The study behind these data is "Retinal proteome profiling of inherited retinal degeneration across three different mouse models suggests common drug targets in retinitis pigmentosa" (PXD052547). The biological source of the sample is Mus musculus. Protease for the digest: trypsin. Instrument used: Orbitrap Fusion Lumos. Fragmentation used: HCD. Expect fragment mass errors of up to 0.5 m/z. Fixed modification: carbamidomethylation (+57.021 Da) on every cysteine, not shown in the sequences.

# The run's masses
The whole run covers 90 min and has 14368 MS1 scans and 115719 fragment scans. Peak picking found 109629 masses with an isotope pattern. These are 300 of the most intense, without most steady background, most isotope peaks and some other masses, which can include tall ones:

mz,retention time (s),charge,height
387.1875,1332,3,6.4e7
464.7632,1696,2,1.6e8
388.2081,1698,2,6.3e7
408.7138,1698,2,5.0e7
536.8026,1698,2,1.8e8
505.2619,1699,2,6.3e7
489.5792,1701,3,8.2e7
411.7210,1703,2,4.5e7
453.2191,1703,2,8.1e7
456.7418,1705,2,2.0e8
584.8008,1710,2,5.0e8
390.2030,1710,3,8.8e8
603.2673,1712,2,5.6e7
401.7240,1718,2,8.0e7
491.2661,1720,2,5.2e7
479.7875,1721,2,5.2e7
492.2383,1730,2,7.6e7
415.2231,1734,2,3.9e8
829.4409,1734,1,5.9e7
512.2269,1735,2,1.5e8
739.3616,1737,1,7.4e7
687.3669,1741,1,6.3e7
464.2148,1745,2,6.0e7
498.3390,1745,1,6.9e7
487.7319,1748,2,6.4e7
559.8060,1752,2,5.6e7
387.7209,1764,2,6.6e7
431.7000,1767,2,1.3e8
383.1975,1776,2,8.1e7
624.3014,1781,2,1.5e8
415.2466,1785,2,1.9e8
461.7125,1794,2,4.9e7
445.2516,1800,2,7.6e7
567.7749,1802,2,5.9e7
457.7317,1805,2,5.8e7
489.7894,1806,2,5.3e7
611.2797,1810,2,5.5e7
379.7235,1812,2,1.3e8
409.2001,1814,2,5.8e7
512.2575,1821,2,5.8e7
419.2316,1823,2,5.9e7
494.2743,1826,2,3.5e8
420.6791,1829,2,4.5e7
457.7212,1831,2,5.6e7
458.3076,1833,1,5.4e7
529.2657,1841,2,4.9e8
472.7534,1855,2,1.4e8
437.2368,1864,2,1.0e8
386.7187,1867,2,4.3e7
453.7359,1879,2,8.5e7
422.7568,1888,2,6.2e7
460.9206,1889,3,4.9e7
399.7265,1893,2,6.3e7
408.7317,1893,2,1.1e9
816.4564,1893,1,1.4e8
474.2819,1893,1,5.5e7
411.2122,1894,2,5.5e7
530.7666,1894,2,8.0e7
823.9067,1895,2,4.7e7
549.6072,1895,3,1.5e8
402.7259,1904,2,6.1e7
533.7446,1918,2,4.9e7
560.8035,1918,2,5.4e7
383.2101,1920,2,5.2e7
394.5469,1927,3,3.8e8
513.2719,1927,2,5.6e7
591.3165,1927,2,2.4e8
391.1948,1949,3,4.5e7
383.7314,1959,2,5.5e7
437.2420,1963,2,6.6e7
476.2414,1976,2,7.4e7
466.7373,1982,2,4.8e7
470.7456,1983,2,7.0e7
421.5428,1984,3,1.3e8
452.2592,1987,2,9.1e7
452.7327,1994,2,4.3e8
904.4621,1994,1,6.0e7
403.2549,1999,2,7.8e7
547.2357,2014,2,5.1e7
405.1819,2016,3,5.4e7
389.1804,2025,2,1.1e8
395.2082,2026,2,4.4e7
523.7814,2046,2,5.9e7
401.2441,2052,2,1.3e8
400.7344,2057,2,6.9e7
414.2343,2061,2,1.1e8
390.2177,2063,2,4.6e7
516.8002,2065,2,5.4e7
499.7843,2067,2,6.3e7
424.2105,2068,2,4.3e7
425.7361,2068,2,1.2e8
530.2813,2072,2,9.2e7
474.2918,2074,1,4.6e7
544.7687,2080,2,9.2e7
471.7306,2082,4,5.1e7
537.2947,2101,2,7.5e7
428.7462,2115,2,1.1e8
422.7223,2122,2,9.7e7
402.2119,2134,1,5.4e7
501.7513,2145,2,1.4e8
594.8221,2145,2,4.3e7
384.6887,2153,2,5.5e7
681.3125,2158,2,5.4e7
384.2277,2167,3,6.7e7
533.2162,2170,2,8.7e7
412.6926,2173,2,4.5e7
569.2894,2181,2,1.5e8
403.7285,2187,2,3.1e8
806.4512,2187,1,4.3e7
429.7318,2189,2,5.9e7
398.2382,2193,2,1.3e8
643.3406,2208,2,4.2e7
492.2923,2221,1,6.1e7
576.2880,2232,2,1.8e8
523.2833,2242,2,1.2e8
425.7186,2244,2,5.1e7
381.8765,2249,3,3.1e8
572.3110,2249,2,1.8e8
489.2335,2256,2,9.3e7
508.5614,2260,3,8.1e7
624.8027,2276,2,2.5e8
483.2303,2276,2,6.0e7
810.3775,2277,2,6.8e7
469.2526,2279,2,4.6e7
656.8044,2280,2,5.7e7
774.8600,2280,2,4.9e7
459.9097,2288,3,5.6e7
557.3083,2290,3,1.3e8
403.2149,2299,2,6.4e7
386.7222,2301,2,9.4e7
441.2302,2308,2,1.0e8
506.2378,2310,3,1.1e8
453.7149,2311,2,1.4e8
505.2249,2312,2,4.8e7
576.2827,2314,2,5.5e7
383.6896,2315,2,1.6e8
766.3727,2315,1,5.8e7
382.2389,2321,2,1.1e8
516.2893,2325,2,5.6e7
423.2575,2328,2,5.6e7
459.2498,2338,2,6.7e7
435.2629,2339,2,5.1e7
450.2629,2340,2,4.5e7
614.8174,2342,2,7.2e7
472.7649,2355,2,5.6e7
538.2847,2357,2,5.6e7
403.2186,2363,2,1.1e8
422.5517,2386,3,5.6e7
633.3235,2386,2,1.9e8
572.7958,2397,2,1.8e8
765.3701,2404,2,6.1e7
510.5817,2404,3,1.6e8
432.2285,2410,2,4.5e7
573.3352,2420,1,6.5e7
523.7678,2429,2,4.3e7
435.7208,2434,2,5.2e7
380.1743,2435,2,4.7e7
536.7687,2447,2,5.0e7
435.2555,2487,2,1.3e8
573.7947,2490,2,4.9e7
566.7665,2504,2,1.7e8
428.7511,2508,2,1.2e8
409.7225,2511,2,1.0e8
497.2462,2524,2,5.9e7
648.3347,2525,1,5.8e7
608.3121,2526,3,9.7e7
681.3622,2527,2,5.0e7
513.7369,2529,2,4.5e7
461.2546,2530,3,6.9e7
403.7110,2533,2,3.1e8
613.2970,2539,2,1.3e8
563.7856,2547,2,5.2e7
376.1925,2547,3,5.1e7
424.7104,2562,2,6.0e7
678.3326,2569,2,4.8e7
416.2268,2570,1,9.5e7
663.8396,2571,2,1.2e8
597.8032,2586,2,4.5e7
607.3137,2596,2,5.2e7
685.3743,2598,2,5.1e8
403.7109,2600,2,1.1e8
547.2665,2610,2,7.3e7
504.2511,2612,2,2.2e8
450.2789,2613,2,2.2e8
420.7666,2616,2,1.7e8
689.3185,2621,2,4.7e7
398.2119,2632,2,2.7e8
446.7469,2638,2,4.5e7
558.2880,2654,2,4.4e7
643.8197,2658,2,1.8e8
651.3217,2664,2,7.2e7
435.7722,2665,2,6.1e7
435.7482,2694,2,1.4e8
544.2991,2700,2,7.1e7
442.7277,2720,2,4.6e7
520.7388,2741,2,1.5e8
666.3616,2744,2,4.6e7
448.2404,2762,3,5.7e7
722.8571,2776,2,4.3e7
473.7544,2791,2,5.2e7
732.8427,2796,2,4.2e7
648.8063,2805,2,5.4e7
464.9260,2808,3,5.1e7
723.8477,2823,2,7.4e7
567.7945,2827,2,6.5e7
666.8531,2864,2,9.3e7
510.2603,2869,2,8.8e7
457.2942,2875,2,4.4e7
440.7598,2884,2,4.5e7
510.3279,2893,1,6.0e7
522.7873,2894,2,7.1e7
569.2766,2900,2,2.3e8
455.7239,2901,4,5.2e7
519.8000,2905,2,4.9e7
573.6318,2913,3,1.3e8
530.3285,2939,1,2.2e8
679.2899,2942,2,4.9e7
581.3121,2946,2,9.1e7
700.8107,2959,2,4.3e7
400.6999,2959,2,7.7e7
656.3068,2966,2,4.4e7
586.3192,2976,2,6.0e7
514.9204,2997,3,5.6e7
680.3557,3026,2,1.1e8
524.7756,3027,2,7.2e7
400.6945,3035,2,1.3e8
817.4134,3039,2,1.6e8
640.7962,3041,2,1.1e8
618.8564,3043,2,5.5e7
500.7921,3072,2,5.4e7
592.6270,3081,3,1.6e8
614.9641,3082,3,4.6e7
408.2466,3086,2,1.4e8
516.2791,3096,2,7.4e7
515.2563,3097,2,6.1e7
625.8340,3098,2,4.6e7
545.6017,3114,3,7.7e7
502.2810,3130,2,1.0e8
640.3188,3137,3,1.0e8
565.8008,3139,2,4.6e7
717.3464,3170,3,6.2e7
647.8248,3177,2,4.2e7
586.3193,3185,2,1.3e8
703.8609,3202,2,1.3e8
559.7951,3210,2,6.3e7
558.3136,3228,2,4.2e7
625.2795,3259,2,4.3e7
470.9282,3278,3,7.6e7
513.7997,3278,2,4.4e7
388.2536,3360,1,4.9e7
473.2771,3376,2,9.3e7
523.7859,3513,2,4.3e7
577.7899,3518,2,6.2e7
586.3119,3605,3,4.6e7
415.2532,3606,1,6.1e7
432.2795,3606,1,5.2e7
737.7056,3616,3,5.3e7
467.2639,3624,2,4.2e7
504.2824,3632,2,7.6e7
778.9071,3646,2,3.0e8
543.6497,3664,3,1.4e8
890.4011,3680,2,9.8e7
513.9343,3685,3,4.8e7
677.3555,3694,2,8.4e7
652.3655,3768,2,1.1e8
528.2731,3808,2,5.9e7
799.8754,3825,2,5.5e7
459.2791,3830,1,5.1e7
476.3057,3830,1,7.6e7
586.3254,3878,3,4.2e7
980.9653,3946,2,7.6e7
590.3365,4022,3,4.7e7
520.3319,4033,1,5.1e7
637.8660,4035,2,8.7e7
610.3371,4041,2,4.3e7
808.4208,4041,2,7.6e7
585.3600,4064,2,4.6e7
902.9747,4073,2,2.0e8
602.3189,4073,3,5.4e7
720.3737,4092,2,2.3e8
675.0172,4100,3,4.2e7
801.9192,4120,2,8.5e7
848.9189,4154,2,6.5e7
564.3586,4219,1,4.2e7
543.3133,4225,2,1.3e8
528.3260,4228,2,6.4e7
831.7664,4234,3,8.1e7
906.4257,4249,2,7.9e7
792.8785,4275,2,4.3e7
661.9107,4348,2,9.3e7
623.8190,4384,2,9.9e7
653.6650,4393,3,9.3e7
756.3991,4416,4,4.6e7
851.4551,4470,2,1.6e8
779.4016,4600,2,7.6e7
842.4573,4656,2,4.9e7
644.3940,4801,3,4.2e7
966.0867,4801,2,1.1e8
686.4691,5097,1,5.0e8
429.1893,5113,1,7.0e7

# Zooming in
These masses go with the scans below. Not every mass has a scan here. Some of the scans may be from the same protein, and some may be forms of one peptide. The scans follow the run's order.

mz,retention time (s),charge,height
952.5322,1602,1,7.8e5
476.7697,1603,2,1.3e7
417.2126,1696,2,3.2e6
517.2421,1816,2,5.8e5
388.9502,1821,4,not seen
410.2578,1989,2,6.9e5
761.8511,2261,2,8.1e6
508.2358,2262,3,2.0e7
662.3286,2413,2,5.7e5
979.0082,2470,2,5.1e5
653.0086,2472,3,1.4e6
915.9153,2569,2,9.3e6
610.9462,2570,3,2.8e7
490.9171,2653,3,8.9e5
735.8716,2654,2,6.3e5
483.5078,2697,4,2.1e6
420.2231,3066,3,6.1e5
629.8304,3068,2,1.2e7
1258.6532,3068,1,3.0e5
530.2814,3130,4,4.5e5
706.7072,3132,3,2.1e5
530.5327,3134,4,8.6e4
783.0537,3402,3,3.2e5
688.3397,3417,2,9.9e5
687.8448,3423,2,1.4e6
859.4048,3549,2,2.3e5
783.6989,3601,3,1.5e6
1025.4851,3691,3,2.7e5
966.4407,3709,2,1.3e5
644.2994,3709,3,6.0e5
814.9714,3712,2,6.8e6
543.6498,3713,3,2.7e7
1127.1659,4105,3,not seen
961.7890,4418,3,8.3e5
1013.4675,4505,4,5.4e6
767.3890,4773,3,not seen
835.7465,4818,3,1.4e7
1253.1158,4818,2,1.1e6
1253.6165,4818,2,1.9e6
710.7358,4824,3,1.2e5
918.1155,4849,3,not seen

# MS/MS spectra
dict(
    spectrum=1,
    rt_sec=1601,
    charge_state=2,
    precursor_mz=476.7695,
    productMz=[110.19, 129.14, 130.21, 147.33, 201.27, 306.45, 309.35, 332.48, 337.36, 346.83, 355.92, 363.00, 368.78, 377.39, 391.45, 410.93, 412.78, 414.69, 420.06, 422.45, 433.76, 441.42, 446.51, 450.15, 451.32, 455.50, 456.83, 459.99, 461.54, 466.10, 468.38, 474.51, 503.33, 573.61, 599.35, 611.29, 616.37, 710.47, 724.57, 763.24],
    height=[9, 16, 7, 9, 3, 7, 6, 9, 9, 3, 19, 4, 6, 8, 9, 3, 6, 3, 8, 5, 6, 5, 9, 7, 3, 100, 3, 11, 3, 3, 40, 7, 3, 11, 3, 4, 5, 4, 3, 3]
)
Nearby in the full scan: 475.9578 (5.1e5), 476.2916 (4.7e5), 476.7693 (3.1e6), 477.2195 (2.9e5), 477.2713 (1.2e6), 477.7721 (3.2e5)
What each peak is: 147.33 y1, 332.48 y4, 503.33 y5, 616.37 y6, 377.39 y7++, 441.42 y9++, 129.14 b2, 337.36 b4, 201.27 y2-NH3, 309.35 a4, 422.45 a5, 110.19 Imm-H
Assignment: AGAHLK(carb)GGAK
Estimated confidence: good, 85%
Source protein: Glyceraldehyde-3-phosphate dehydrogenase (Gapdh, P16858)

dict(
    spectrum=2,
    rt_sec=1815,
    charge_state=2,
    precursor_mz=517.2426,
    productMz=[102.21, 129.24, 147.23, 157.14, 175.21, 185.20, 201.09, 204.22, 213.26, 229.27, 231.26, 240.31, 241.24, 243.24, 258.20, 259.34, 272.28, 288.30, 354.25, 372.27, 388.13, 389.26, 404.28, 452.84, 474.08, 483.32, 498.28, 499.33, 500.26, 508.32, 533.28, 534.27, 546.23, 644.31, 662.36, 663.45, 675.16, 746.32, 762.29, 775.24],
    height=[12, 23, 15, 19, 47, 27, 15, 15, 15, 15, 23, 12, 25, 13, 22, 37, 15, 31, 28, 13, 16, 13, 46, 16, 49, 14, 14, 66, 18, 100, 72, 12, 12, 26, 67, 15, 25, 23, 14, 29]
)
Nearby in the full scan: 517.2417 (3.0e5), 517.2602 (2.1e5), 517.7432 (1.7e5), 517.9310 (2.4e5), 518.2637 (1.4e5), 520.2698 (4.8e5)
What each peak is: 175.21 y1, 404.28 y3, 533.28 y4, 662.36 y5, 452.84 y7++, 372.27 b3, 157.14 y1-H2O, 644.31 y5-H2O, 354.25 b3-H2O, 483.32 b4-H2O, 102.21 a1, 231.26 a2, 508.32 precursor-H2O++, 534.27 y4 13C, 663.45 y5 13C
Assignment: EELEETQR
Estimated confidence: firm, 99%
Source protein: Kinesin light chain 3 (Klc3, Q91W40)

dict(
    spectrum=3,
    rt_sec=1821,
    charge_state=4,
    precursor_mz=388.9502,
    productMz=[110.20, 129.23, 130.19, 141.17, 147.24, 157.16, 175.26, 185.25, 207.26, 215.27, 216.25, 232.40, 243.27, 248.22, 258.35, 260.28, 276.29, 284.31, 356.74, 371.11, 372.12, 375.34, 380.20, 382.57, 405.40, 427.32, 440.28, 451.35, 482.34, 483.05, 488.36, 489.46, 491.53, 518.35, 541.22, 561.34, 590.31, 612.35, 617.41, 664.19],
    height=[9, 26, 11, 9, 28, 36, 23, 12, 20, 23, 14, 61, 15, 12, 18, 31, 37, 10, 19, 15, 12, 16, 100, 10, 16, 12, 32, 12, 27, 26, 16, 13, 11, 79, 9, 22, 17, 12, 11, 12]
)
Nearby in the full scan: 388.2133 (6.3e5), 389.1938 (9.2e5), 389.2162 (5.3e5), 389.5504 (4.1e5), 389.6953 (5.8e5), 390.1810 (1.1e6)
What each peak is: nothing assigned
Assignment: unassigned

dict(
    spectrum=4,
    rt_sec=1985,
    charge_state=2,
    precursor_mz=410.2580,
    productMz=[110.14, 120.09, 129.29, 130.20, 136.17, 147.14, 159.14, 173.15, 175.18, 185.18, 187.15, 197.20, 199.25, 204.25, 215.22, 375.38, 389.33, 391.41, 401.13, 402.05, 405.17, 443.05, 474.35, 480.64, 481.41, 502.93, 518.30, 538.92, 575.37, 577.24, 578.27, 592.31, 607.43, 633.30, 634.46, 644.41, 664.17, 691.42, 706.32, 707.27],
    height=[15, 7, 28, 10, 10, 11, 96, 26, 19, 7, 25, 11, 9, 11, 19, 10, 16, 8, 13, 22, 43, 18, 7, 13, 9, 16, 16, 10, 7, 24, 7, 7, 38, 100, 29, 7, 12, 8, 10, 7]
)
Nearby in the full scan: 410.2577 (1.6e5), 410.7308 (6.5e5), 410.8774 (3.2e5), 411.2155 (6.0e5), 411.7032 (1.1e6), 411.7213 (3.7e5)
What each peak is: 147.14 y1, 204.25 y2, 592.31 y5, 691.42 y6, 187.15 y2-NH3, 575.37 y5-NH3, 401.13 precursor-H2O++, 120.09 Imm-F
Assignment: KVQFLGK
Estimated confidence: fair, 80%
Source protein: Trafficking protein particle complex subunit 2 (Trappc2, Q9CQP2), if the peptide is right

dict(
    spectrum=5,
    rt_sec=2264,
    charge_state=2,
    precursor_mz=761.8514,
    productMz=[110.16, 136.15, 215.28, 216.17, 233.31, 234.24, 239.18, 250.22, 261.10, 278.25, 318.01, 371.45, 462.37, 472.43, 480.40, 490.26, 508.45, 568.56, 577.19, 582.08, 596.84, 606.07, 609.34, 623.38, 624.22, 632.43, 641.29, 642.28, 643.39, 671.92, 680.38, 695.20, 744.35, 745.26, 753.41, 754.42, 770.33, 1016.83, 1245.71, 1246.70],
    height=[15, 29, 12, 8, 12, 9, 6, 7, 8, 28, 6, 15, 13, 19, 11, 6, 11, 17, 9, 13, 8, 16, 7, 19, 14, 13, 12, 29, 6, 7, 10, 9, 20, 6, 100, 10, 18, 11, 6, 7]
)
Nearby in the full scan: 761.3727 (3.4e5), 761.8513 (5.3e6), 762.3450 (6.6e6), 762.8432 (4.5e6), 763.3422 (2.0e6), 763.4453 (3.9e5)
What each peak is: 371.45 y3, 472.43 y4, 642.28 y6, 770.33 y7, 1245.71 y11, 623.38 y11++, 278.25 b2, 568.56 y5-NH3, 261.10 b2-NH3, 250.22 a2, 110.16 Imm-H, 643.39 y6 13C
Assignment: YNTDCVQGLTHSK
Estimated confidence: firm, 99%
Source protein: Sodium/potassium-transporting ATPase subunit alpha-3 (Atp1a3, Q6PIC6)

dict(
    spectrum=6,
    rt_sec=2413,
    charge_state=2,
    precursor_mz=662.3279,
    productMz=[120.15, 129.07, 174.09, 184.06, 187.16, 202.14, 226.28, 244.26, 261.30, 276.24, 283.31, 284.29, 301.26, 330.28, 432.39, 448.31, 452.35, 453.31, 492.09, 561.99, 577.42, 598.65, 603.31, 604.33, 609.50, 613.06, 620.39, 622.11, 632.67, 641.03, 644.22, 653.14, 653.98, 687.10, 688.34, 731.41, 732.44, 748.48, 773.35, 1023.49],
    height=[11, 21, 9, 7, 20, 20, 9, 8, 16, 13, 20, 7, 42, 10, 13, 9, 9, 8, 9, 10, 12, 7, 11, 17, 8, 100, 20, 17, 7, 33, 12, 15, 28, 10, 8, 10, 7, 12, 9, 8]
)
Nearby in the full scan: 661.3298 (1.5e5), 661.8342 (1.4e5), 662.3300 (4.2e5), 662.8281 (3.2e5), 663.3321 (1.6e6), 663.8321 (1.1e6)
What each peak is: 261.30 y2, 432.39 y3, 620.39 y5, 748.48 y6, 1023.49 y8, 561.99 y9++, 202.14 b2, 301.26 b3, 448.31 b4, 244.26 y2-NH3, 603.31 y5-NH3, 731.41 y6-NH3, 184.06 b2-H2O, 283.31 b3-H2O, 174.09 a2, 120.15 Imm-F
Assignment: NSVFQQGMK(carb)NK
Estimated confidence: good, 90%
Source protein: Sodium/potassium-transporting ATPase subunit alpha-3 (Atp1a3, Q6PIC6) (or a close relative)

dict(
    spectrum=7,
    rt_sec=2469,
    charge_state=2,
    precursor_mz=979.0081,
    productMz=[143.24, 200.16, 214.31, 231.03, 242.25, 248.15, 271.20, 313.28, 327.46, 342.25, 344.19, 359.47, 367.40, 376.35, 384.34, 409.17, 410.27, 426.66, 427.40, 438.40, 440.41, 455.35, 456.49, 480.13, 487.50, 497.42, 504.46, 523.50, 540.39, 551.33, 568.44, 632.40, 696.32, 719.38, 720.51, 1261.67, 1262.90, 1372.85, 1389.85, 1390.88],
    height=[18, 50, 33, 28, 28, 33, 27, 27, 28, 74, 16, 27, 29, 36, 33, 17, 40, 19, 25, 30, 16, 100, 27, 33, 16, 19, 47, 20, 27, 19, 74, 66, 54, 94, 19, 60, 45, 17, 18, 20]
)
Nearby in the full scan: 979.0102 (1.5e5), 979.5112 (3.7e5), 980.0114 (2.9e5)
What each peak is: 248.15 y2, 376.35 y3, 504.46 y4, 632.40 y6, 719.38 y7, 1261.67 y12, 1389.85 y13, 143.24 b2, 214.31 b3, 342.25 b4, 455.35 b5, 568.44 b6, 696.32 b7, 1372.85 y13-NH3, 438.40 b5-NH3, 551.33 b6-NH3, 427.40 a5, 540.39 a6, 456.49 b5 13C, 720.51 y7 13C
Assignment: AAAQLLQSQAQQSGAQQTK
Estimated confidence: firm, 99%
Source protein: Septin-11 (Septin11, Q8C1B7)

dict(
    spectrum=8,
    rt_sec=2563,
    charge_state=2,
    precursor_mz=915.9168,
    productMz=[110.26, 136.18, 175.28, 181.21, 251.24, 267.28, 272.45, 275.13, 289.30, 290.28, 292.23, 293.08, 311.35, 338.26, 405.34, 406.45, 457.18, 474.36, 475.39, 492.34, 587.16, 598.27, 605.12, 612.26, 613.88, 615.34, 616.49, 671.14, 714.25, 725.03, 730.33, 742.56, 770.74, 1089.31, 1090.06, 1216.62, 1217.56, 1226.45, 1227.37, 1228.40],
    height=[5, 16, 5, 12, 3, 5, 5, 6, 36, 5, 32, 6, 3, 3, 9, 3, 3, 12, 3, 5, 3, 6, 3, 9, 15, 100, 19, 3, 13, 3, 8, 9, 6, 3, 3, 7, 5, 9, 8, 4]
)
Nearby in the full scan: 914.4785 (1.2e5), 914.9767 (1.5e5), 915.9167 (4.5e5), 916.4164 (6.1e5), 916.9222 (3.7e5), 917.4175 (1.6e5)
What each peak is: 175.28 y1, 289.30 y2, 615.34 y5, 730.33 y6, 1226.45 y10, 613.88 y10++, 770.74 y13++, 292.23 b2, 405.34 b3, 492.34 b4, 742.56 b6, 1216.62 b10, 598.27 y5-NH3, 275.13 b2-NH3, 474.36 b4-H2O, 714.25 y12++ or b12++, 110.26 Imm-H, 406.45 b3 13C, 616.49 y5 13C, 1217.56 b10 13C, 1227.37 y10 13C
Assignment: YQLSIHETEDPNDNR
Estimated confidence: firm, 99%
Source protein: Sodium/potassium-transporting ATPase subunit alpha-3 (Atp1a3, Q6PIC6)

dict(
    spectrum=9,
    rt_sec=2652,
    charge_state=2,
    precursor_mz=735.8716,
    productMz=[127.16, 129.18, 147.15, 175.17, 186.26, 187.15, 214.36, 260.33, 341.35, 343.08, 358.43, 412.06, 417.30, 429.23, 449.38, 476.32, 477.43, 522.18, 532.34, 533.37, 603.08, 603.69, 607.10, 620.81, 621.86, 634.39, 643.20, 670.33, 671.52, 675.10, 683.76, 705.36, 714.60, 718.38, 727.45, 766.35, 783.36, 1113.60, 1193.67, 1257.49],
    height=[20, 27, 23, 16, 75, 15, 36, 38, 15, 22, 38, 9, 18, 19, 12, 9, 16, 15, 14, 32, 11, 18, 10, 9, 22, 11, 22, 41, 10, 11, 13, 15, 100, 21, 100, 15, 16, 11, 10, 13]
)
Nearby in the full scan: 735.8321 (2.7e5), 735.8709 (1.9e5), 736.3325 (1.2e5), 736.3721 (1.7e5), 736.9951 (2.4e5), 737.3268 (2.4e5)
What each peak is: 147.15 y1, 260.33 y2, 476.32 y4, 533.37 y5, 670.33 y6, 522.18 y9++, 1113.60 y10, 643.20 y11++, 358.43 b3, 429.23 b4, 129.18 y1-H2O, 341.35 b3-NH3, 412.06 b4-NH3, 1193.67 b11-H2O, 783.36 y7 or b7-H2O, 671.52 y6 13C
Assignment: DAK(carb)ACVIHGTDLK
Estimated confidence: good, 90%
Source protein: Sodium/potassium-transporting ATPase subunit alpha-3 (Atp1a3, Q6PIC6)

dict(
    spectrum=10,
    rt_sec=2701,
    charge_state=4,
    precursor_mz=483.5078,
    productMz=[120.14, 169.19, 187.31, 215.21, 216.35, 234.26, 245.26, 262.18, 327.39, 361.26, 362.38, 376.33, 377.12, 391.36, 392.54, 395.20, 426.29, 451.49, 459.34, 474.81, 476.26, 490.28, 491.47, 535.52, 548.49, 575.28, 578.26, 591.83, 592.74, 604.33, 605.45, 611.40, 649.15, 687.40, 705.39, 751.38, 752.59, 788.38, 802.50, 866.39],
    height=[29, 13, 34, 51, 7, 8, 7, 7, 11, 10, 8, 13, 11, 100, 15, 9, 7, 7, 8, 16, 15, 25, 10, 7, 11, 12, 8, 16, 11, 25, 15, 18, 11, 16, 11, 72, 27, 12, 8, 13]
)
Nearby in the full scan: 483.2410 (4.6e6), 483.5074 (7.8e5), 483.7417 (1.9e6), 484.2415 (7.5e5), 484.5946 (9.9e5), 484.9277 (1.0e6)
What each peak is: 788.38 y8, 548.49 y11++, 591.83 y12++, 802.50 y17++, 535.52 y17+++, 649.15 b7, 474.81 b10++, 395.20 y12+++ or y8++, 578.26 y6 or b6, 611.40 b13-H2O++ or y19+++, 705.39 y15++ or b15++
Assignment: VNIHGGAVSLGHPIGMSGAR at M+1
Estimated confidence: fair, 70%
Next best: VN(deam)IHGGAVSLGHPIGMSGAR, speculative, 15%
Source protein: Acetyl-CoA acetyltransferase, mitochondrial (Acat1, Q8QZT1)

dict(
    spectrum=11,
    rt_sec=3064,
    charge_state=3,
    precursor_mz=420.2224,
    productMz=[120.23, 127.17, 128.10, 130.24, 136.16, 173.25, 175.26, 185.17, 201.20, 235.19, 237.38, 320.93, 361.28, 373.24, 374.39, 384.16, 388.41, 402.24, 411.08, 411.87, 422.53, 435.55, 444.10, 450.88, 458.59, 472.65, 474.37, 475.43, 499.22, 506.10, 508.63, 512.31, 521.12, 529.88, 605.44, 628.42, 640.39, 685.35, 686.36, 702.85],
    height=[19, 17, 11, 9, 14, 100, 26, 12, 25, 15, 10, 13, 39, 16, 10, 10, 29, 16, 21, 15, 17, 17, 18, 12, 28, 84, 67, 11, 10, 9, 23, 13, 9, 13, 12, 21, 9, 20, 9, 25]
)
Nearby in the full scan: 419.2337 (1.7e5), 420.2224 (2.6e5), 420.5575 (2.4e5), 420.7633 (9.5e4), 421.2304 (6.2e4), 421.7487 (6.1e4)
What each peak is: 175.26 y1, 361.28 y2, 474.37 y3, 444.10 y7++, 472.65 y8++, 529.88 y9++, 201.20 b2, 373.24 b4, 628.42 y4-NH3, 173.25 a2, 475.43 y3 13C
Assignment: TVDGPSGK(carb)LWR
Estimated confidence: good, 85%
Source protein: Glyceraldehyde-3-phosphate dehydrogenase (Gapdh, P16858)

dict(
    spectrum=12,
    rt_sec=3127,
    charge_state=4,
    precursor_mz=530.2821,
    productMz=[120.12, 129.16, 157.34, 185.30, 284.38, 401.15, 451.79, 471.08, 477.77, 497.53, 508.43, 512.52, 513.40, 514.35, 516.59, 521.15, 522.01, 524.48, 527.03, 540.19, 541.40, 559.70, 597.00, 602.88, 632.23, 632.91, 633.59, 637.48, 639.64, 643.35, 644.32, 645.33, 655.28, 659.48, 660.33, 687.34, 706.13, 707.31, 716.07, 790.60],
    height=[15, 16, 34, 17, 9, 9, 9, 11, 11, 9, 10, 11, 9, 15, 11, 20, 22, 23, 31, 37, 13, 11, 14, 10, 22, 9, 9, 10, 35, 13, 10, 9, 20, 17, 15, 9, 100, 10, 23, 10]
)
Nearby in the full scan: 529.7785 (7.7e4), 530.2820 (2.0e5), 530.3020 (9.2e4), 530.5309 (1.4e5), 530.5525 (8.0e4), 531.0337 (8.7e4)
What each peak is: 597.00 y11++, 632.23 y12++, 706.13 y13++, 471.08 y13+++, 527.03 y15+++, 602.88 y17+++, 185.30 b2, 540.19 b5, 637.48 b6, 129.16 y1-H2O, 157.34 b3++ or a2, 521.15 b10++ or y15-H2O+++, 120.12 Imm-F
Assignment: AIQINPAFADAHSNLASIHK
Estimated confidence: good, 90%
Source protein: UDP-N-acetylglucosamine--peptide N-acetylglucosaminyltransferase 110 kDa subunit (Ogt, Q8CGY8)

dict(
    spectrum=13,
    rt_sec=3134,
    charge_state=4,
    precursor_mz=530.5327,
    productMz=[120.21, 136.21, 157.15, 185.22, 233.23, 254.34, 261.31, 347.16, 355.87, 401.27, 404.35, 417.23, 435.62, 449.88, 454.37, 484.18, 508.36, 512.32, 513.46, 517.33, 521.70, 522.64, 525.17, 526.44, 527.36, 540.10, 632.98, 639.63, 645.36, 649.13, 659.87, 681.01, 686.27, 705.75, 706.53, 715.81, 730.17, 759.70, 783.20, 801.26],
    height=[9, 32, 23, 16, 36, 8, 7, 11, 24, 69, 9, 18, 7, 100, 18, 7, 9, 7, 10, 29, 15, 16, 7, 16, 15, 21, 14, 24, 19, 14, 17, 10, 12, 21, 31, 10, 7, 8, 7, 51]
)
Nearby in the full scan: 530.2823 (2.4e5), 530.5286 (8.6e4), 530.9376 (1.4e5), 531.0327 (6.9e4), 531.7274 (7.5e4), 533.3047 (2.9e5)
What each peak is: 484.18 y4, 435.62 y8++, 705.75 y13++, 185.22 b2, 659.87 b13-H2O++, 157.15 a2 or b3++, 120.21 Imm-F
Assignment: AIQINPAFADAHSNLASIHK at M+1
Estimated confidence: speculative, 25%
Next best: AIQINPAFADAHSN(deam)LASIHK, speculative, 5%
Source protein: UDP-N-acetylglucosamine--peptide N-acetylglucosaminyltransferase 110 kDa subunit (Ogt, Q8CGY8), if the peptide is right

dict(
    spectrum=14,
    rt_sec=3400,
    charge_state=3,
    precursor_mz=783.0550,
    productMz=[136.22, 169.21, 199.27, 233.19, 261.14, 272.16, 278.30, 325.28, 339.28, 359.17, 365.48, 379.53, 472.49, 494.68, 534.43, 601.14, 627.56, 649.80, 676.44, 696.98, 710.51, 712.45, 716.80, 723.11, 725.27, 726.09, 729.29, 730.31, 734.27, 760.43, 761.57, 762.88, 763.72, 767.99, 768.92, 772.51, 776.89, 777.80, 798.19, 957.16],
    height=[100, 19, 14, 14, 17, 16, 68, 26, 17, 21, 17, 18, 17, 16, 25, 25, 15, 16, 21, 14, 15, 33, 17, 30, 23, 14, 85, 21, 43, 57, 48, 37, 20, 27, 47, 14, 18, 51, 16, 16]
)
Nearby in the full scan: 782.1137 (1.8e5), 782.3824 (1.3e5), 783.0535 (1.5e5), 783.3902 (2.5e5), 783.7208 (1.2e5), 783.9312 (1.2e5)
What each peak is: nothing assigned
Assignment: not identified

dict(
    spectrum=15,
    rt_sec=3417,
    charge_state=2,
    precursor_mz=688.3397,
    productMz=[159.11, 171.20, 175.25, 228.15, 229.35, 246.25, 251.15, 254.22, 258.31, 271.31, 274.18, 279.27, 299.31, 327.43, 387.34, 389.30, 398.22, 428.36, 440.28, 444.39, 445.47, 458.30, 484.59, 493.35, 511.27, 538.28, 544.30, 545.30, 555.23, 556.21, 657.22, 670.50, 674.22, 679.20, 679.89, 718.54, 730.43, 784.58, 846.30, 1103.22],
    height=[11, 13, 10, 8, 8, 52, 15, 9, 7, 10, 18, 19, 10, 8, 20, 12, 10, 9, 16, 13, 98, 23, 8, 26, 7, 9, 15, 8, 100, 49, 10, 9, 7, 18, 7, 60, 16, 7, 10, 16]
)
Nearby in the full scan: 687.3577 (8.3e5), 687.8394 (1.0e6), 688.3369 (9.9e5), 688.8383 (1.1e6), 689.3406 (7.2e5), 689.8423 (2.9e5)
What each peak is: 175.25 y1, 555.23 y4, 718.54 y5, 846.30 y6, 387.34 b4, 657.22 b7, 538.28 y4-NH3, 254.22 b3-H2O, 511.27 b6-H2O, 440.28 b5-H2O or y3-H2O, 458.30 y3 or b5, 679.20 precursor-H2O++, 556.21 y4 13C
Assignment: ASLDAAQYPPWR at M+1
Estimated confidence: good, 90%
Source protein: Rod outer segment membrane protein 1 (Rom1, P32958)

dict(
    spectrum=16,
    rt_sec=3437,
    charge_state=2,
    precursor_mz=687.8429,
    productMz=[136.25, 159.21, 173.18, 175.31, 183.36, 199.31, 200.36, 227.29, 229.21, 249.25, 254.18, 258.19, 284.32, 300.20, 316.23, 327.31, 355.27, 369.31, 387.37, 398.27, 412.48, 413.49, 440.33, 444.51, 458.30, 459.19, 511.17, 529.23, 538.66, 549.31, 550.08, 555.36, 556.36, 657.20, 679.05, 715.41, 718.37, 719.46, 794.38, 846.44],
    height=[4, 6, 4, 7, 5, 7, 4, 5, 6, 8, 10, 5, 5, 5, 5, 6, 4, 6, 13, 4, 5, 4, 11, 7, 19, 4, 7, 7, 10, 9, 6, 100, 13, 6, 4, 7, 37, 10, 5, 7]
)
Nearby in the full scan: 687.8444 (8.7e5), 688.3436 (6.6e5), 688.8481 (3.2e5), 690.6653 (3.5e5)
What each peak is: 175.31 y1, 555.36 y4, 718.37 y5, 846.44 y6, 387.37 b4, 529.23 b6, 657.20 b7, 254.18 b3-H2O, 369.31 b4-H2O, 511.17 b6-H2O, 440.33 b5-H2O or y3-H2O, 458.30 b5 or y3, 679.05 precursor-H2O++, 136.25 Imm-Y, 556.36 y4 13C, 719.46 y5 13C
Assignment: ASLDAAQYPPWR
Estimated confidence: firm, 99%
Source protein: Rod outer segment membrane protein 1 (Rom1, P32958)

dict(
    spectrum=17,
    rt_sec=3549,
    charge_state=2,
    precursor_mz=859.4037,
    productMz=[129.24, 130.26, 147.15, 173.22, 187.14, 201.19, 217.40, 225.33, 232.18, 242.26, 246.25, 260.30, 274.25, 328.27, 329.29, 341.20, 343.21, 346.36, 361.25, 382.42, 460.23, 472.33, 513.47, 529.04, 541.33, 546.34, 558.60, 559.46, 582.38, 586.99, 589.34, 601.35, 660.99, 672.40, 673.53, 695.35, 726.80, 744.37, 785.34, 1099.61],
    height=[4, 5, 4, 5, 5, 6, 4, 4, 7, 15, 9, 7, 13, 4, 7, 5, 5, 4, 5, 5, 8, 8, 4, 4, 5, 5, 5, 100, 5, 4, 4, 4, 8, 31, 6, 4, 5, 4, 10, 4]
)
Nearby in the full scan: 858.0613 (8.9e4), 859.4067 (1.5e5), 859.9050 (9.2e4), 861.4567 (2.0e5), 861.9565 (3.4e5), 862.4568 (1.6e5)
What each peak is: 232.18 y2, 559.46 y5, 672.40 y6, 785.34 y7, 1099.61 y10, 274.25 b2, 472.33 b4-H2O, 601.35 b5-H2O, 246.25 a2, 673.53 y6 13C
Assignment: SWSEEQDALLPTEGR
Estimated confidence: firm, 99%
Source protein: Interphotoreceptor matrix proteoglycan 2 (Impg2, Q80XH2)

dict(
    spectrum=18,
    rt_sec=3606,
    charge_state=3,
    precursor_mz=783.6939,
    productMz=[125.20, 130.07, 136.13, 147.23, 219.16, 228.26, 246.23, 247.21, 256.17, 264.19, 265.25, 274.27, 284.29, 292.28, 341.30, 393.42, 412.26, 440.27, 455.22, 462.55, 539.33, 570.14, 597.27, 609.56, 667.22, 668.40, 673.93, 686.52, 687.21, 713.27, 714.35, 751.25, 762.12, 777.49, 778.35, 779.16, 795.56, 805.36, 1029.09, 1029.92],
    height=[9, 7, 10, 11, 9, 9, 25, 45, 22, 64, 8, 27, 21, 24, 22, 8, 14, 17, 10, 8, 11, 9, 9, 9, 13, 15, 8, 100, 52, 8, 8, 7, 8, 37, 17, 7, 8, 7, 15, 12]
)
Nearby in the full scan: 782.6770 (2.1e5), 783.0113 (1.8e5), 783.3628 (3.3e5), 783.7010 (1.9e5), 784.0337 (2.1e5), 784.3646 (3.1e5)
What each peak is: 147.23 y1, 246.23 y2, 393.42 y3, 668.40 y5, 805.36 y6, 1029.09 y17++, 686.52 y17+++, 292.28 b2, 130.07 y1-NH3, 228.26 y2-H2O, 274.27 b2-H2O, 713.27 b6-H2O, 714.35 b6-NH3, 264.19 a2, 777.49 precursor-H2O+++, 136.13 Imm-Y
Assignment: QYPWGVVQVENENHCDFVK at M+1
Estimated confidence: tentative, 55%
Next best: QYPWGVVQVEN(deam)ENHCDFVK, speculative, 10%; QYPWGVVQVENEN(deam)HCDFVK, speculative, 10%; QYPWGVVQ(deam)VENENHCDFVK, speculative, 5%
Source protein: Septin-11 (Septin11, Q8C1B7) (or a close relative), if the peptide is right

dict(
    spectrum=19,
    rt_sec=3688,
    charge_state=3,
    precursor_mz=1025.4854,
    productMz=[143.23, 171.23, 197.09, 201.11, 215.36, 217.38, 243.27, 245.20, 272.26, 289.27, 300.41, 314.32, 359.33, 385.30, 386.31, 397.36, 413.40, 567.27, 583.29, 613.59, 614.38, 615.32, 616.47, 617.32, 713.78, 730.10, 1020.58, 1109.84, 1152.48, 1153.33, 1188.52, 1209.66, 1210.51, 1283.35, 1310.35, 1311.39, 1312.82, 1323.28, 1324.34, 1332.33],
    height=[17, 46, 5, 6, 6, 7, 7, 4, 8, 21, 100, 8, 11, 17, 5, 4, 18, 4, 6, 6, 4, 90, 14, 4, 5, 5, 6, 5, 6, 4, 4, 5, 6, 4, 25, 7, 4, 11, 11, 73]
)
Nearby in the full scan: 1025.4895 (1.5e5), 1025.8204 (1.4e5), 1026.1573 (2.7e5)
What each peak is: 289.27 y2, 615.32 y5, 1152.48 y19++, 1283.35 y21++, 171.23 b2, 300.41 b3, 413.40 b4, 143.23 a2, 385.30 a4, 616.47 y5 13C
Assignment: VAEIPFNSTNK(carb)YQLSIHETEDPNDNR
Estimated confidence: speculative, 35%
Source protein: Sodium/potassium-transporting ATPase subunit alpha-3 (Atp1a3, Q6PIC6), if the peptide is right

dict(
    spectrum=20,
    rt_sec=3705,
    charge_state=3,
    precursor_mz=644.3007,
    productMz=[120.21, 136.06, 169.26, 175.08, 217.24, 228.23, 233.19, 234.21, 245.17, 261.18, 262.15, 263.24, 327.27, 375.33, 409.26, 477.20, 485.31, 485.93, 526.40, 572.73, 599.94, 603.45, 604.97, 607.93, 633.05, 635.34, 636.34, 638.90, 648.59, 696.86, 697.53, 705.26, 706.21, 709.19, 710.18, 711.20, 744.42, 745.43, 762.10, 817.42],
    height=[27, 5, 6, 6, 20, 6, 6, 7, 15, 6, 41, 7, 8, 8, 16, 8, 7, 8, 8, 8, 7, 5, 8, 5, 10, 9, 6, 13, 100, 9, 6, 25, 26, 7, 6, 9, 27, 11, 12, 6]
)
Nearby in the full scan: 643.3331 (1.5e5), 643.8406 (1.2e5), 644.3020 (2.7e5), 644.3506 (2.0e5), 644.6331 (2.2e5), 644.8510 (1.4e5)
What each peak is: 175.08 y1, 709.19 y5, 485.31 y7++, 599.94 y9++, 648.59 y10++, 705.26 y11++, 762.10 y12++, 262.15 b2, 409.26 b3, 245.17 b2-NH3, 234.21 a2, 120.21 Imm-F, 136.06 Imm-Y
Assignment: FNFLNPNDPYHAYYR
Estimated confidence: firm, 99%
Source protein: Splicing factor 3A subunit 1 (Sf3a1, Q8K4Z5)

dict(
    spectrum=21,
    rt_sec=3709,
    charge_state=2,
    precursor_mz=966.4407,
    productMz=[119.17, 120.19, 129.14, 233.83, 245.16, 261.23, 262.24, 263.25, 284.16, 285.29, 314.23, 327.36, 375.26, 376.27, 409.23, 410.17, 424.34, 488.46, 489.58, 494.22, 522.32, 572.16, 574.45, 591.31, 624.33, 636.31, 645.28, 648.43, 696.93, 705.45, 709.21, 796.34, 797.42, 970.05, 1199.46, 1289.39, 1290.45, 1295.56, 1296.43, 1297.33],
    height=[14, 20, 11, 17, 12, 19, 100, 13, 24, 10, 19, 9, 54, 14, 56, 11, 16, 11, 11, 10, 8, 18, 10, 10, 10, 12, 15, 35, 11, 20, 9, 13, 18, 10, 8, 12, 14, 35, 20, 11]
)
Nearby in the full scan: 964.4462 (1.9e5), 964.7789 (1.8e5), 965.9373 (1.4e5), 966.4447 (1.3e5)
What each peak is: 572.16 y4, 709.21 y5, 1199.46 y9, 262.24 b2, 409.23 b3, 522.32 b4, 636.31 b5, 591.31 y9-H2O++, 696.93 y11-H2O++, 245.16 b2-NH3, 494.22 a4, 705.45 a6, 410.17 b3 13C
Assignment: FNFLNPN(deam)DPYHAYYR
Estimated confidence: tentative, 45%
Next best: FNFLNPNDPYHAYYR at M+1, speculative, 30%; FNFLN(deam)PNDPYHAYYR, speculative, 10%
Source protein: Splicing factor 3A subunit 1 (Sf3a1, Q8K4Z5), if the peptide is right

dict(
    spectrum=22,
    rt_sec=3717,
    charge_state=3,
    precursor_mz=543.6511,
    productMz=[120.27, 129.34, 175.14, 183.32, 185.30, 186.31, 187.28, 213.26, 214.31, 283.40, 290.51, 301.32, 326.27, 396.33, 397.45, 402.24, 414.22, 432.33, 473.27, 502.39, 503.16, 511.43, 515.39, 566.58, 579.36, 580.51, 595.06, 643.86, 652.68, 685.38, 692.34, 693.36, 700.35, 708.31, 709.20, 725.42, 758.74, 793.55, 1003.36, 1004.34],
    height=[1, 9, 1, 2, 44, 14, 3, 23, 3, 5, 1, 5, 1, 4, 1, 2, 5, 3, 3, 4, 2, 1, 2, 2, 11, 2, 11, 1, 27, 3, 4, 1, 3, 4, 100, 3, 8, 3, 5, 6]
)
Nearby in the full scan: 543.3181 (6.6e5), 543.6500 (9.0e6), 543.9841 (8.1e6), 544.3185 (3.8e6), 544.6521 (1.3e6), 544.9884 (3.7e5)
What each peak is: 432.33 y3, 579.36 y4, 692.34 y5, 793.55 y6, 502.39 y8++, 595.06 y10++, 652.68 y11++, 709.20 y12++, 758.74 y13++, 213.26 b2, 326.27 b3, 414.22 y3-H2O, 185.30 a2, 580.51 y4 13C, 693.36 y5 13C
Assignment: LVIN(deam)GKPITIFQER
Estimated confidence: good, 90%
Source protein: Glyceraldehyde-3-phosphate dehydrogenase (Gapdh, P16858)

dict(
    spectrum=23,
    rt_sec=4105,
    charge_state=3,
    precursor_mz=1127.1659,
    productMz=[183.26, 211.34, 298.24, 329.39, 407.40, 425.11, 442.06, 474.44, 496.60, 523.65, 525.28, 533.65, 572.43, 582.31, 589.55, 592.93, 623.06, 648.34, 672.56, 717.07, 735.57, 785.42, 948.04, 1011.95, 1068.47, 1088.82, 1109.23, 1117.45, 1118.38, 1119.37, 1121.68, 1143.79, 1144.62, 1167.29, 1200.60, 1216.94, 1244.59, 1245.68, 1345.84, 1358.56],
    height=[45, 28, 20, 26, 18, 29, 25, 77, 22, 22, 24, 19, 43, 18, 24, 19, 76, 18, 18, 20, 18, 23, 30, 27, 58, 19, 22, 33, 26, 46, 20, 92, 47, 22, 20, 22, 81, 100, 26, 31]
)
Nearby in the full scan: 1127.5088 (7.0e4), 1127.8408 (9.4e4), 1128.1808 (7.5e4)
What each peak is: 1245.68 y11, 1358.56 y12, 1345.84 y23++, 329.39 b4, 442.06 b5, 589.55 b6, 1167.29 b21++, 1216.94 b22++
Assignment: AAADLM(ox)TYCDAHACEDPLITPVPTSEN(deam)PFR
Estimated confidence: tentative, 45%
Source protein: Guanine nucleotide-binding protein G(I)/G(S)/G(O) subunit gamma-3 (Gng3, P63216), if the peptide is right

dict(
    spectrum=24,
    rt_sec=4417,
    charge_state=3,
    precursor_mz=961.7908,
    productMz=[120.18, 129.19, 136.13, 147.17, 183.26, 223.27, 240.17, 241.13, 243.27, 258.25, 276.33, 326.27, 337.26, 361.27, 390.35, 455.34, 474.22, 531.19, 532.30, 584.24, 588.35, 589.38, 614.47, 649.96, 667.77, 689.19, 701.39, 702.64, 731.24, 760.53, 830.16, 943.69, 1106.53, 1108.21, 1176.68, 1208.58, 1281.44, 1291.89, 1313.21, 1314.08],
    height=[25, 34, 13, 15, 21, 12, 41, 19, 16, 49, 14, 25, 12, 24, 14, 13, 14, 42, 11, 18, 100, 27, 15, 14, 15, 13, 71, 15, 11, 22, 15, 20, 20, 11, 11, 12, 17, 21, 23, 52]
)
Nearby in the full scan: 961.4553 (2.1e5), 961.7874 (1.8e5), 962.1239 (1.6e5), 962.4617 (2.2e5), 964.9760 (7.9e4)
What each peak is: 361.27 y3, 474.22 y4, 531.19 y5, 588.35 y6, 701.39 y7, 943.69 y9, 1106.53 y10, 1291.89 y12, 1313.21 y23++, 258.25 b2, 1176.68 b20++, 240.17 b2-H2O, 337.26 b3-H2O, 120.18 Imm-F, 136.13 Imm-Y, 532.30 y5 13C, 589.38 y6 13C
Assignment: EQPLDEEM(ox)KEAFQNAYLELGGLGER at M+1
Estimated confidence: good, 85%
Source protein: Sodium/potassium-transporting ATPase subunit alpha-3 (Atp1a3, Q6PIC6)

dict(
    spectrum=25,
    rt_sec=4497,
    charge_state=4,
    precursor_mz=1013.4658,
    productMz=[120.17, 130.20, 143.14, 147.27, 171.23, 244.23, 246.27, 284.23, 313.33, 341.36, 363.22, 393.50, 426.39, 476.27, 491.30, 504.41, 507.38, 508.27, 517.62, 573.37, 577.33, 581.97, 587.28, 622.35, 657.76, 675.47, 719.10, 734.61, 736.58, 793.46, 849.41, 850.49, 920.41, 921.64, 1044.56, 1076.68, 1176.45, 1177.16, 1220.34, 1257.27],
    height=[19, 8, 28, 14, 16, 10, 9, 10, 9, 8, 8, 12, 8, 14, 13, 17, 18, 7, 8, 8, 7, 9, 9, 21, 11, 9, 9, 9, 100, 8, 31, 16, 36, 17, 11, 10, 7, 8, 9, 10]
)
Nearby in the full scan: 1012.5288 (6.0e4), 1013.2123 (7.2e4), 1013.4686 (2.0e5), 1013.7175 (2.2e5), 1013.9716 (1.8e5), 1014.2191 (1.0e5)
What each peak is: 147.27 y1, 246.27 y2, 393.50 y3, 507.38 y4, 622.35 y5, 736.58 y6, 920.41 y8, 517.62 y9++, 1257.27 y24++, 171.23 b2, 284.23 b3, 341.36 b4, 504.41 b5, 734.61 b7, 1076.68 b10, 130.20 y1-NH3, 587.28 b6-H2O, 143.14 a2, 313.33 a4, 577.33 a6, 849.41 y7 or b8, 120.17 Imm-F, 508.27 y4 13C
Assignment: GILGYTEDQVVSCDFNSNSHSSTFDAGAGIALNDNFVK at M+1
Estimated confidence: fair, 70%
Next best: GILGYTEDQVVSCDFN(deam)SNSHSSTFDAGAGIALNDNFVK, speculative, 5%; GILGYTEDQVVSCDFNSN(deam)SHSSTFDAGAGIALNDNFVK, speculative, 5%
Source protein: Glyceraldehyde-3-phosphate dehydrogenase (Gapdh, P16858), if the peptide is right

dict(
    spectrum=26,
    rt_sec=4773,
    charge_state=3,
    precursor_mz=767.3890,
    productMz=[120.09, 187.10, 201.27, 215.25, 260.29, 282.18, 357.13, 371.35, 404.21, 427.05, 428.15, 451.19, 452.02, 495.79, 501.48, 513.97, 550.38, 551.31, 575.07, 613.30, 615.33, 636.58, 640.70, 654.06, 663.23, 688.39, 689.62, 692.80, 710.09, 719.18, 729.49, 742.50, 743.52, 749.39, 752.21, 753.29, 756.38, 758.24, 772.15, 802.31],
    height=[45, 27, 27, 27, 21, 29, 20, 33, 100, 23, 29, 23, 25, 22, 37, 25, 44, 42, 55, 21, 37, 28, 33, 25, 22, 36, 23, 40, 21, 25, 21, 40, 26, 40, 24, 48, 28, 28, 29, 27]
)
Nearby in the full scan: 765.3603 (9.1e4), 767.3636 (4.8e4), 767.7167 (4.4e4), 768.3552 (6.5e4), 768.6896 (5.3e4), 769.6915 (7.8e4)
What each peak is: 404.21 y4, 575.07 y5, 688.39 y6, 260.29 b2, 802.31 b7, 550.38 b10++, 636.58 b12++, 692.80 b13++, 742.50 b14++
Assignment: MQVNAEEVVVGDLVEIK(carb)GGDR
Estimated confidence: tentative, 40%
Source protein: Sodium/potassium-transporting ATPase subunit alpha-3 (Atp1a3, Q6PIC6), if the peptide is right

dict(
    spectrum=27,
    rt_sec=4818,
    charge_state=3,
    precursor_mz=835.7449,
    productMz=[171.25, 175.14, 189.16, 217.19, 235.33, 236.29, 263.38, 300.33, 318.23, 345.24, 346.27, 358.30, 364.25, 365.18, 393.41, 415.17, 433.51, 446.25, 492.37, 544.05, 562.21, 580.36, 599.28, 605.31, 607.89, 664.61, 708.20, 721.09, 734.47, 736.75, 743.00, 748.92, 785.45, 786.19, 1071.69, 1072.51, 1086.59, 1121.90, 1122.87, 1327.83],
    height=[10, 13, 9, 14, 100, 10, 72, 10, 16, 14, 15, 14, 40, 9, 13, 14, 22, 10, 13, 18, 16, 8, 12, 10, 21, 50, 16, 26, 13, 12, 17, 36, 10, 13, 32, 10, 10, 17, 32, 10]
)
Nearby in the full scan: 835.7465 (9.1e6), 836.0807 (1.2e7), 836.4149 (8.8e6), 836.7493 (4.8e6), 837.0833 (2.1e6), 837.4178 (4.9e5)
What each peak is: 175.14 y1, 393.41 y3, 492.37 y4, 605.31 y5, 734.47 y6, 1086.59 y9, 544.05 y9++, 607.89 y10++, 1327.83 y11, 664.61 y11++, 721.09 y12++, 785.45 y13++, 1071.69 y18++, 263.38 b2, 364.25 b3, 580.36 b5, 708.20 b6, 346.27 b3-H2O, 562.21 b5-H2O, 235.33 a2, 1121.90 b19-H2O++ or y19++, 365.18 b3 13C
Assignment: DFTSEQIDEILQNHTEIVFAR
Estimated confidence: firm, 99%
Source protein: Sodium/potassium-transporting ATPase subunit alpha-3 (Atp1a3, Q6PIC6)

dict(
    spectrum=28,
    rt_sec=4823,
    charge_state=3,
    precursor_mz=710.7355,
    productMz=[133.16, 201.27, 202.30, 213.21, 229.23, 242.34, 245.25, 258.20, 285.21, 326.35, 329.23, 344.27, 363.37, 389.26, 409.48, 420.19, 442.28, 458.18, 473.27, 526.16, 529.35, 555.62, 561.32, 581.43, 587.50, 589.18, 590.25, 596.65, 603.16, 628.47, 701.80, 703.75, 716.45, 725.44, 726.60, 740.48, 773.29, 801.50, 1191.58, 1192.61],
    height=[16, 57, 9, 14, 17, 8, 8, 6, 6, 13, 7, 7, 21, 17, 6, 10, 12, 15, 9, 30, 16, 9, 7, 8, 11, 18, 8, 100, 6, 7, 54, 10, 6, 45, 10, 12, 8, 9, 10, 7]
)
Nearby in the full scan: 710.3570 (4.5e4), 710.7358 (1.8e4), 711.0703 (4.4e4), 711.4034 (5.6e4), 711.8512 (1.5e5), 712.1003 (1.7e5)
What each peak is: 458.18 y4, 529.35 y5, 628.47 y6, 725.44 y7, 363.37 y7++, 526.16 y10++, 201.27 b2, 329.23 b3, 442.28 b4, 740.48 b7, 703.75 b13++, 801.50 b15++, 344.27 y3-NH3, 726.60 y7 13C
Assignment: SLQLINAVLQPDLPVAPEGR
Estimated confidence: firm, 99%
Source protein: a variant or close relative of Interphotoreceptor matrix proteoglycan 2 (Impg2, Q80XH2)

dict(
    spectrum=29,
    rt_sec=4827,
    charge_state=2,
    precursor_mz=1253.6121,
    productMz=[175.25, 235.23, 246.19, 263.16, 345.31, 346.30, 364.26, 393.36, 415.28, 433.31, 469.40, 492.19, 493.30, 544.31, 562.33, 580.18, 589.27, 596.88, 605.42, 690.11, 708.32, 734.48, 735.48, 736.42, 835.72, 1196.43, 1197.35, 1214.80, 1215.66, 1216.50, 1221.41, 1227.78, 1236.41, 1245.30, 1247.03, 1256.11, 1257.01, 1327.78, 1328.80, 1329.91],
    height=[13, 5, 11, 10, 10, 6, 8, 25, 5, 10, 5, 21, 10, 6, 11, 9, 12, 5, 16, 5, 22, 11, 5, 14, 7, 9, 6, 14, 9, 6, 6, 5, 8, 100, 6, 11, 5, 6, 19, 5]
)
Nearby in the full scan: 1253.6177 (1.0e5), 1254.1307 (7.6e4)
What each peak is: 175.25 y1, 246.19 y2, 393.36 y3, 492.19 y4, 605.42 y5, 734.48 y6, 835.72 y7, 1214.80 y10, 1327.78 y11, 263.16 b2, 364.26 b3, 580.18 b5, 708.32 b6, 433.31 b4-H2O, 562.33 b5-H2O, 235.23 a2, 735.48 y6 13C, 1215.66 y10 13C
Assignment: DFTSEQIDEILQNHTEIVFAR at M+1
Estimated confidence: tentative, 60%
Next best: DFTSEQIDEILQN(deam)HTEIVFAR, speculative, 15%; DFTSEQIDEILQ(deam)NHTEIVFAR, speculative, 10%
Source protein: Sodium/potassium-transporting ATPase subunit alpha-3 (Atp1a3, Q6PIC6)

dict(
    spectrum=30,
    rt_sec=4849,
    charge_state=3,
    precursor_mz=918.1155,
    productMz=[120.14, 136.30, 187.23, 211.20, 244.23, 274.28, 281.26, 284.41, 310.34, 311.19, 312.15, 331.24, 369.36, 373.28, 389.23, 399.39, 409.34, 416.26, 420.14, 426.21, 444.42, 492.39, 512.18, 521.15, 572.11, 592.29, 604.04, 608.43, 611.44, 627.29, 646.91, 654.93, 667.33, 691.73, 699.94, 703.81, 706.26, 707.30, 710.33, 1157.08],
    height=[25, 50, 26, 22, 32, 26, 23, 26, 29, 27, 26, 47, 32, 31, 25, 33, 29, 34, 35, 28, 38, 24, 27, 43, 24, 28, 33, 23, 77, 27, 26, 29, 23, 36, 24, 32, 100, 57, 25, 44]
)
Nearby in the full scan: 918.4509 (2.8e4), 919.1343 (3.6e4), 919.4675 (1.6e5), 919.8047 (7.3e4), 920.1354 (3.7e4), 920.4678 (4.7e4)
What each peak is: 420.14 y3, 521.15 y4, 592.29 y5, 706.26 y6, 703.81 y12++, 512.18 b5, 611.44 b6, 710.33 b7, 136.30 Imm-Y, 707.30 y6 13C
Assignment: SDVPLVVLYDTSGEDDININATCLK at M+1
Estimated confidence: tentative, 45%
Next best: SDVPLVVLYDTSGEDDININ(deam)ATCLK, speculative, 25%; SDVPLVVLYDTSGEDDIN(deam)INATCLK, speculative, 20%
Source protein: Tudor domain-containing protein 7 (Tdrd7, Q8K1H1)

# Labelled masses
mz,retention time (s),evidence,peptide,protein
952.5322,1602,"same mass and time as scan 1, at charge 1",AGAHLK(carb)GGAK,Gapdh
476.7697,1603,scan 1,AGAHLK(carb)GGAK,Gapdh
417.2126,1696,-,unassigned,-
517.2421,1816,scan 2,EELEETQR,Klc3
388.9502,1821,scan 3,unassigned,-
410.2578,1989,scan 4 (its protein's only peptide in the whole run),KVQFLGK (uncertain),"Trappc2, if the peptide is right (rests on one peptide)"
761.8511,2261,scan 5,YNTDCVQGLTHSK,Atp1a3
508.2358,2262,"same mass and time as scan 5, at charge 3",YNTDCVQGLTHSK,Atp1a3
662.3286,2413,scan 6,NSVFQQGMK(carb)NK,Atp1a3 (or a close relative)
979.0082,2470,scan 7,AAAQLLQSQAQQSGAQQTK,Septin11
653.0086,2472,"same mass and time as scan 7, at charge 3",AAAQLLQSQAQQSGAQQTK,Septin11
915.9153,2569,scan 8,YQLSIHETEDPNDNR,Atp1a3
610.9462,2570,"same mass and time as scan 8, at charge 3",YQLSIHETEDPNDNR,Atp1a3
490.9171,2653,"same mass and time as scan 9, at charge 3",DAK(carb)ACVIHGTDLK,Atp1a3
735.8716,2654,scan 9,DAK(carb)ACVIHGTDLK,Atp1a3
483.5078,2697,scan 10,VNIHGGAVSLGHPIGMSGAR at M+1 (modification uncertain),Acat1
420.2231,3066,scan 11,TVDGPSGK(carb)LWR,Gapdh
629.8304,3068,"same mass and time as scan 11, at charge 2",TVDGPSGK(carb)LWR,Gapdh
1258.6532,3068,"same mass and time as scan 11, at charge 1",TVDGPSGK(carb)LWR,Gapdh
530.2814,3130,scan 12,AIQINPAFADAHSNLASIHK,Ogt
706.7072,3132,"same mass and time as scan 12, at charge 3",AIQINPAFADAHSNLASIHK,Ogt
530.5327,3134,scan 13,AIQINPAFADAHSNLASIHK at M+1 (only a guess),"Ogt, if the peptide is right"
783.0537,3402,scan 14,unassigned,-
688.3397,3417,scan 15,ASLDAAQYPPWR at M+1,Rom1
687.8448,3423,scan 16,ASLDAAQYPPWR,Rom1
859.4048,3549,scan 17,SWSEEQDALLPTEGR,Impg2
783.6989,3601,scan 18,QYPWGVVQVENENHCDFVK at M+1 (uncertain),"Septin11 (or a close relative), if the peptide is right"
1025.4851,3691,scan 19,VAEIPFNSTNK(carb)YQLSIHETEDPNDNR (only a guess),"Atp1a3, if the peptide is right"
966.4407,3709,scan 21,FNFLNPN(deam)DPYHAYYR (only a guess),"Sf3a1, if the peptide is right"
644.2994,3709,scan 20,FNFLNPNDPYHAYYR,Sf3a1
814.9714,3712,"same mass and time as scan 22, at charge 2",LVIN(deam)GKPITIFQER,Gapdh
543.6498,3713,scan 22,LVIN(deam)GKPITIFQER,Gapdh
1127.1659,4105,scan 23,AAADLM(ox)TYCDAHACEDPLITPVPTSEN(deam)PFR (only a guess),"Gng3, if the peptide is right"
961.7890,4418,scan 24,EQPLDEEM(ox)KEAFQNAYLELGGLGER at M+1,Atp1a3
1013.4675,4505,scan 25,GILGYTEDQVVSCDFNSNSHSSTFDAGAGIALNDNFVK at M+1 (uncertain),"Gapdh, if the peptide is right"
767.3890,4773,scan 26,MQVNAEEVVVGDLVEIK(carb)GGDR (only a guess),"Atp1a3, if the peptide is right"
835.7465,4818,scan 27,DFTSEQIDEILQNHTEIVFAR,Atp1a3
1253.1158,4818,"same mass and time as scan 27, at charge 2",DFTSEQIDEILQNHTEIVFAR,Atp1a3
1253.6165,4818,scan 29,DFTSEQIDEILQNHTEIVFAR at M+1 (modification uncertain),Atp1a3
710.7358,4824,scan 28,SLQLINAVLQPDLPVAPEGR,a variant or close relative of Impg2
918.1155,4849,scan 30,SDVPLVVLYDTSGEDDININATCLK at M+1 (uncertain),Tdrd7

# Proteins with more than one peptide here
- Scans 1, 11 and 22: 3 peptides of Glyceraldehyde-3-phosphate dehydrogenase (Gapdh, P16858). These scans cover residues 65-78, 106-115 and 185-195 of its 333 residues. Scan 25 may belong here too.
- Scans 5, 6, 8, 9, 24, 27 and 29: 6 peptides of Sodium/potassium-transporting ATPase subunit alpha-3 (Atp1a3, Q6PIC6). These scans cover residues 45-57, 478-492, 517-541, 649-682 and 932-942 of its 1013 residues. 1 of the peptides could also come from a close relative. Scans 19 and 26 may belong here too.
- Scans 17 and 28: 2 peptides of Interphotoreceptor matrix proteoglycan 2 (Impg2, Q80XH2) or of its close relatives.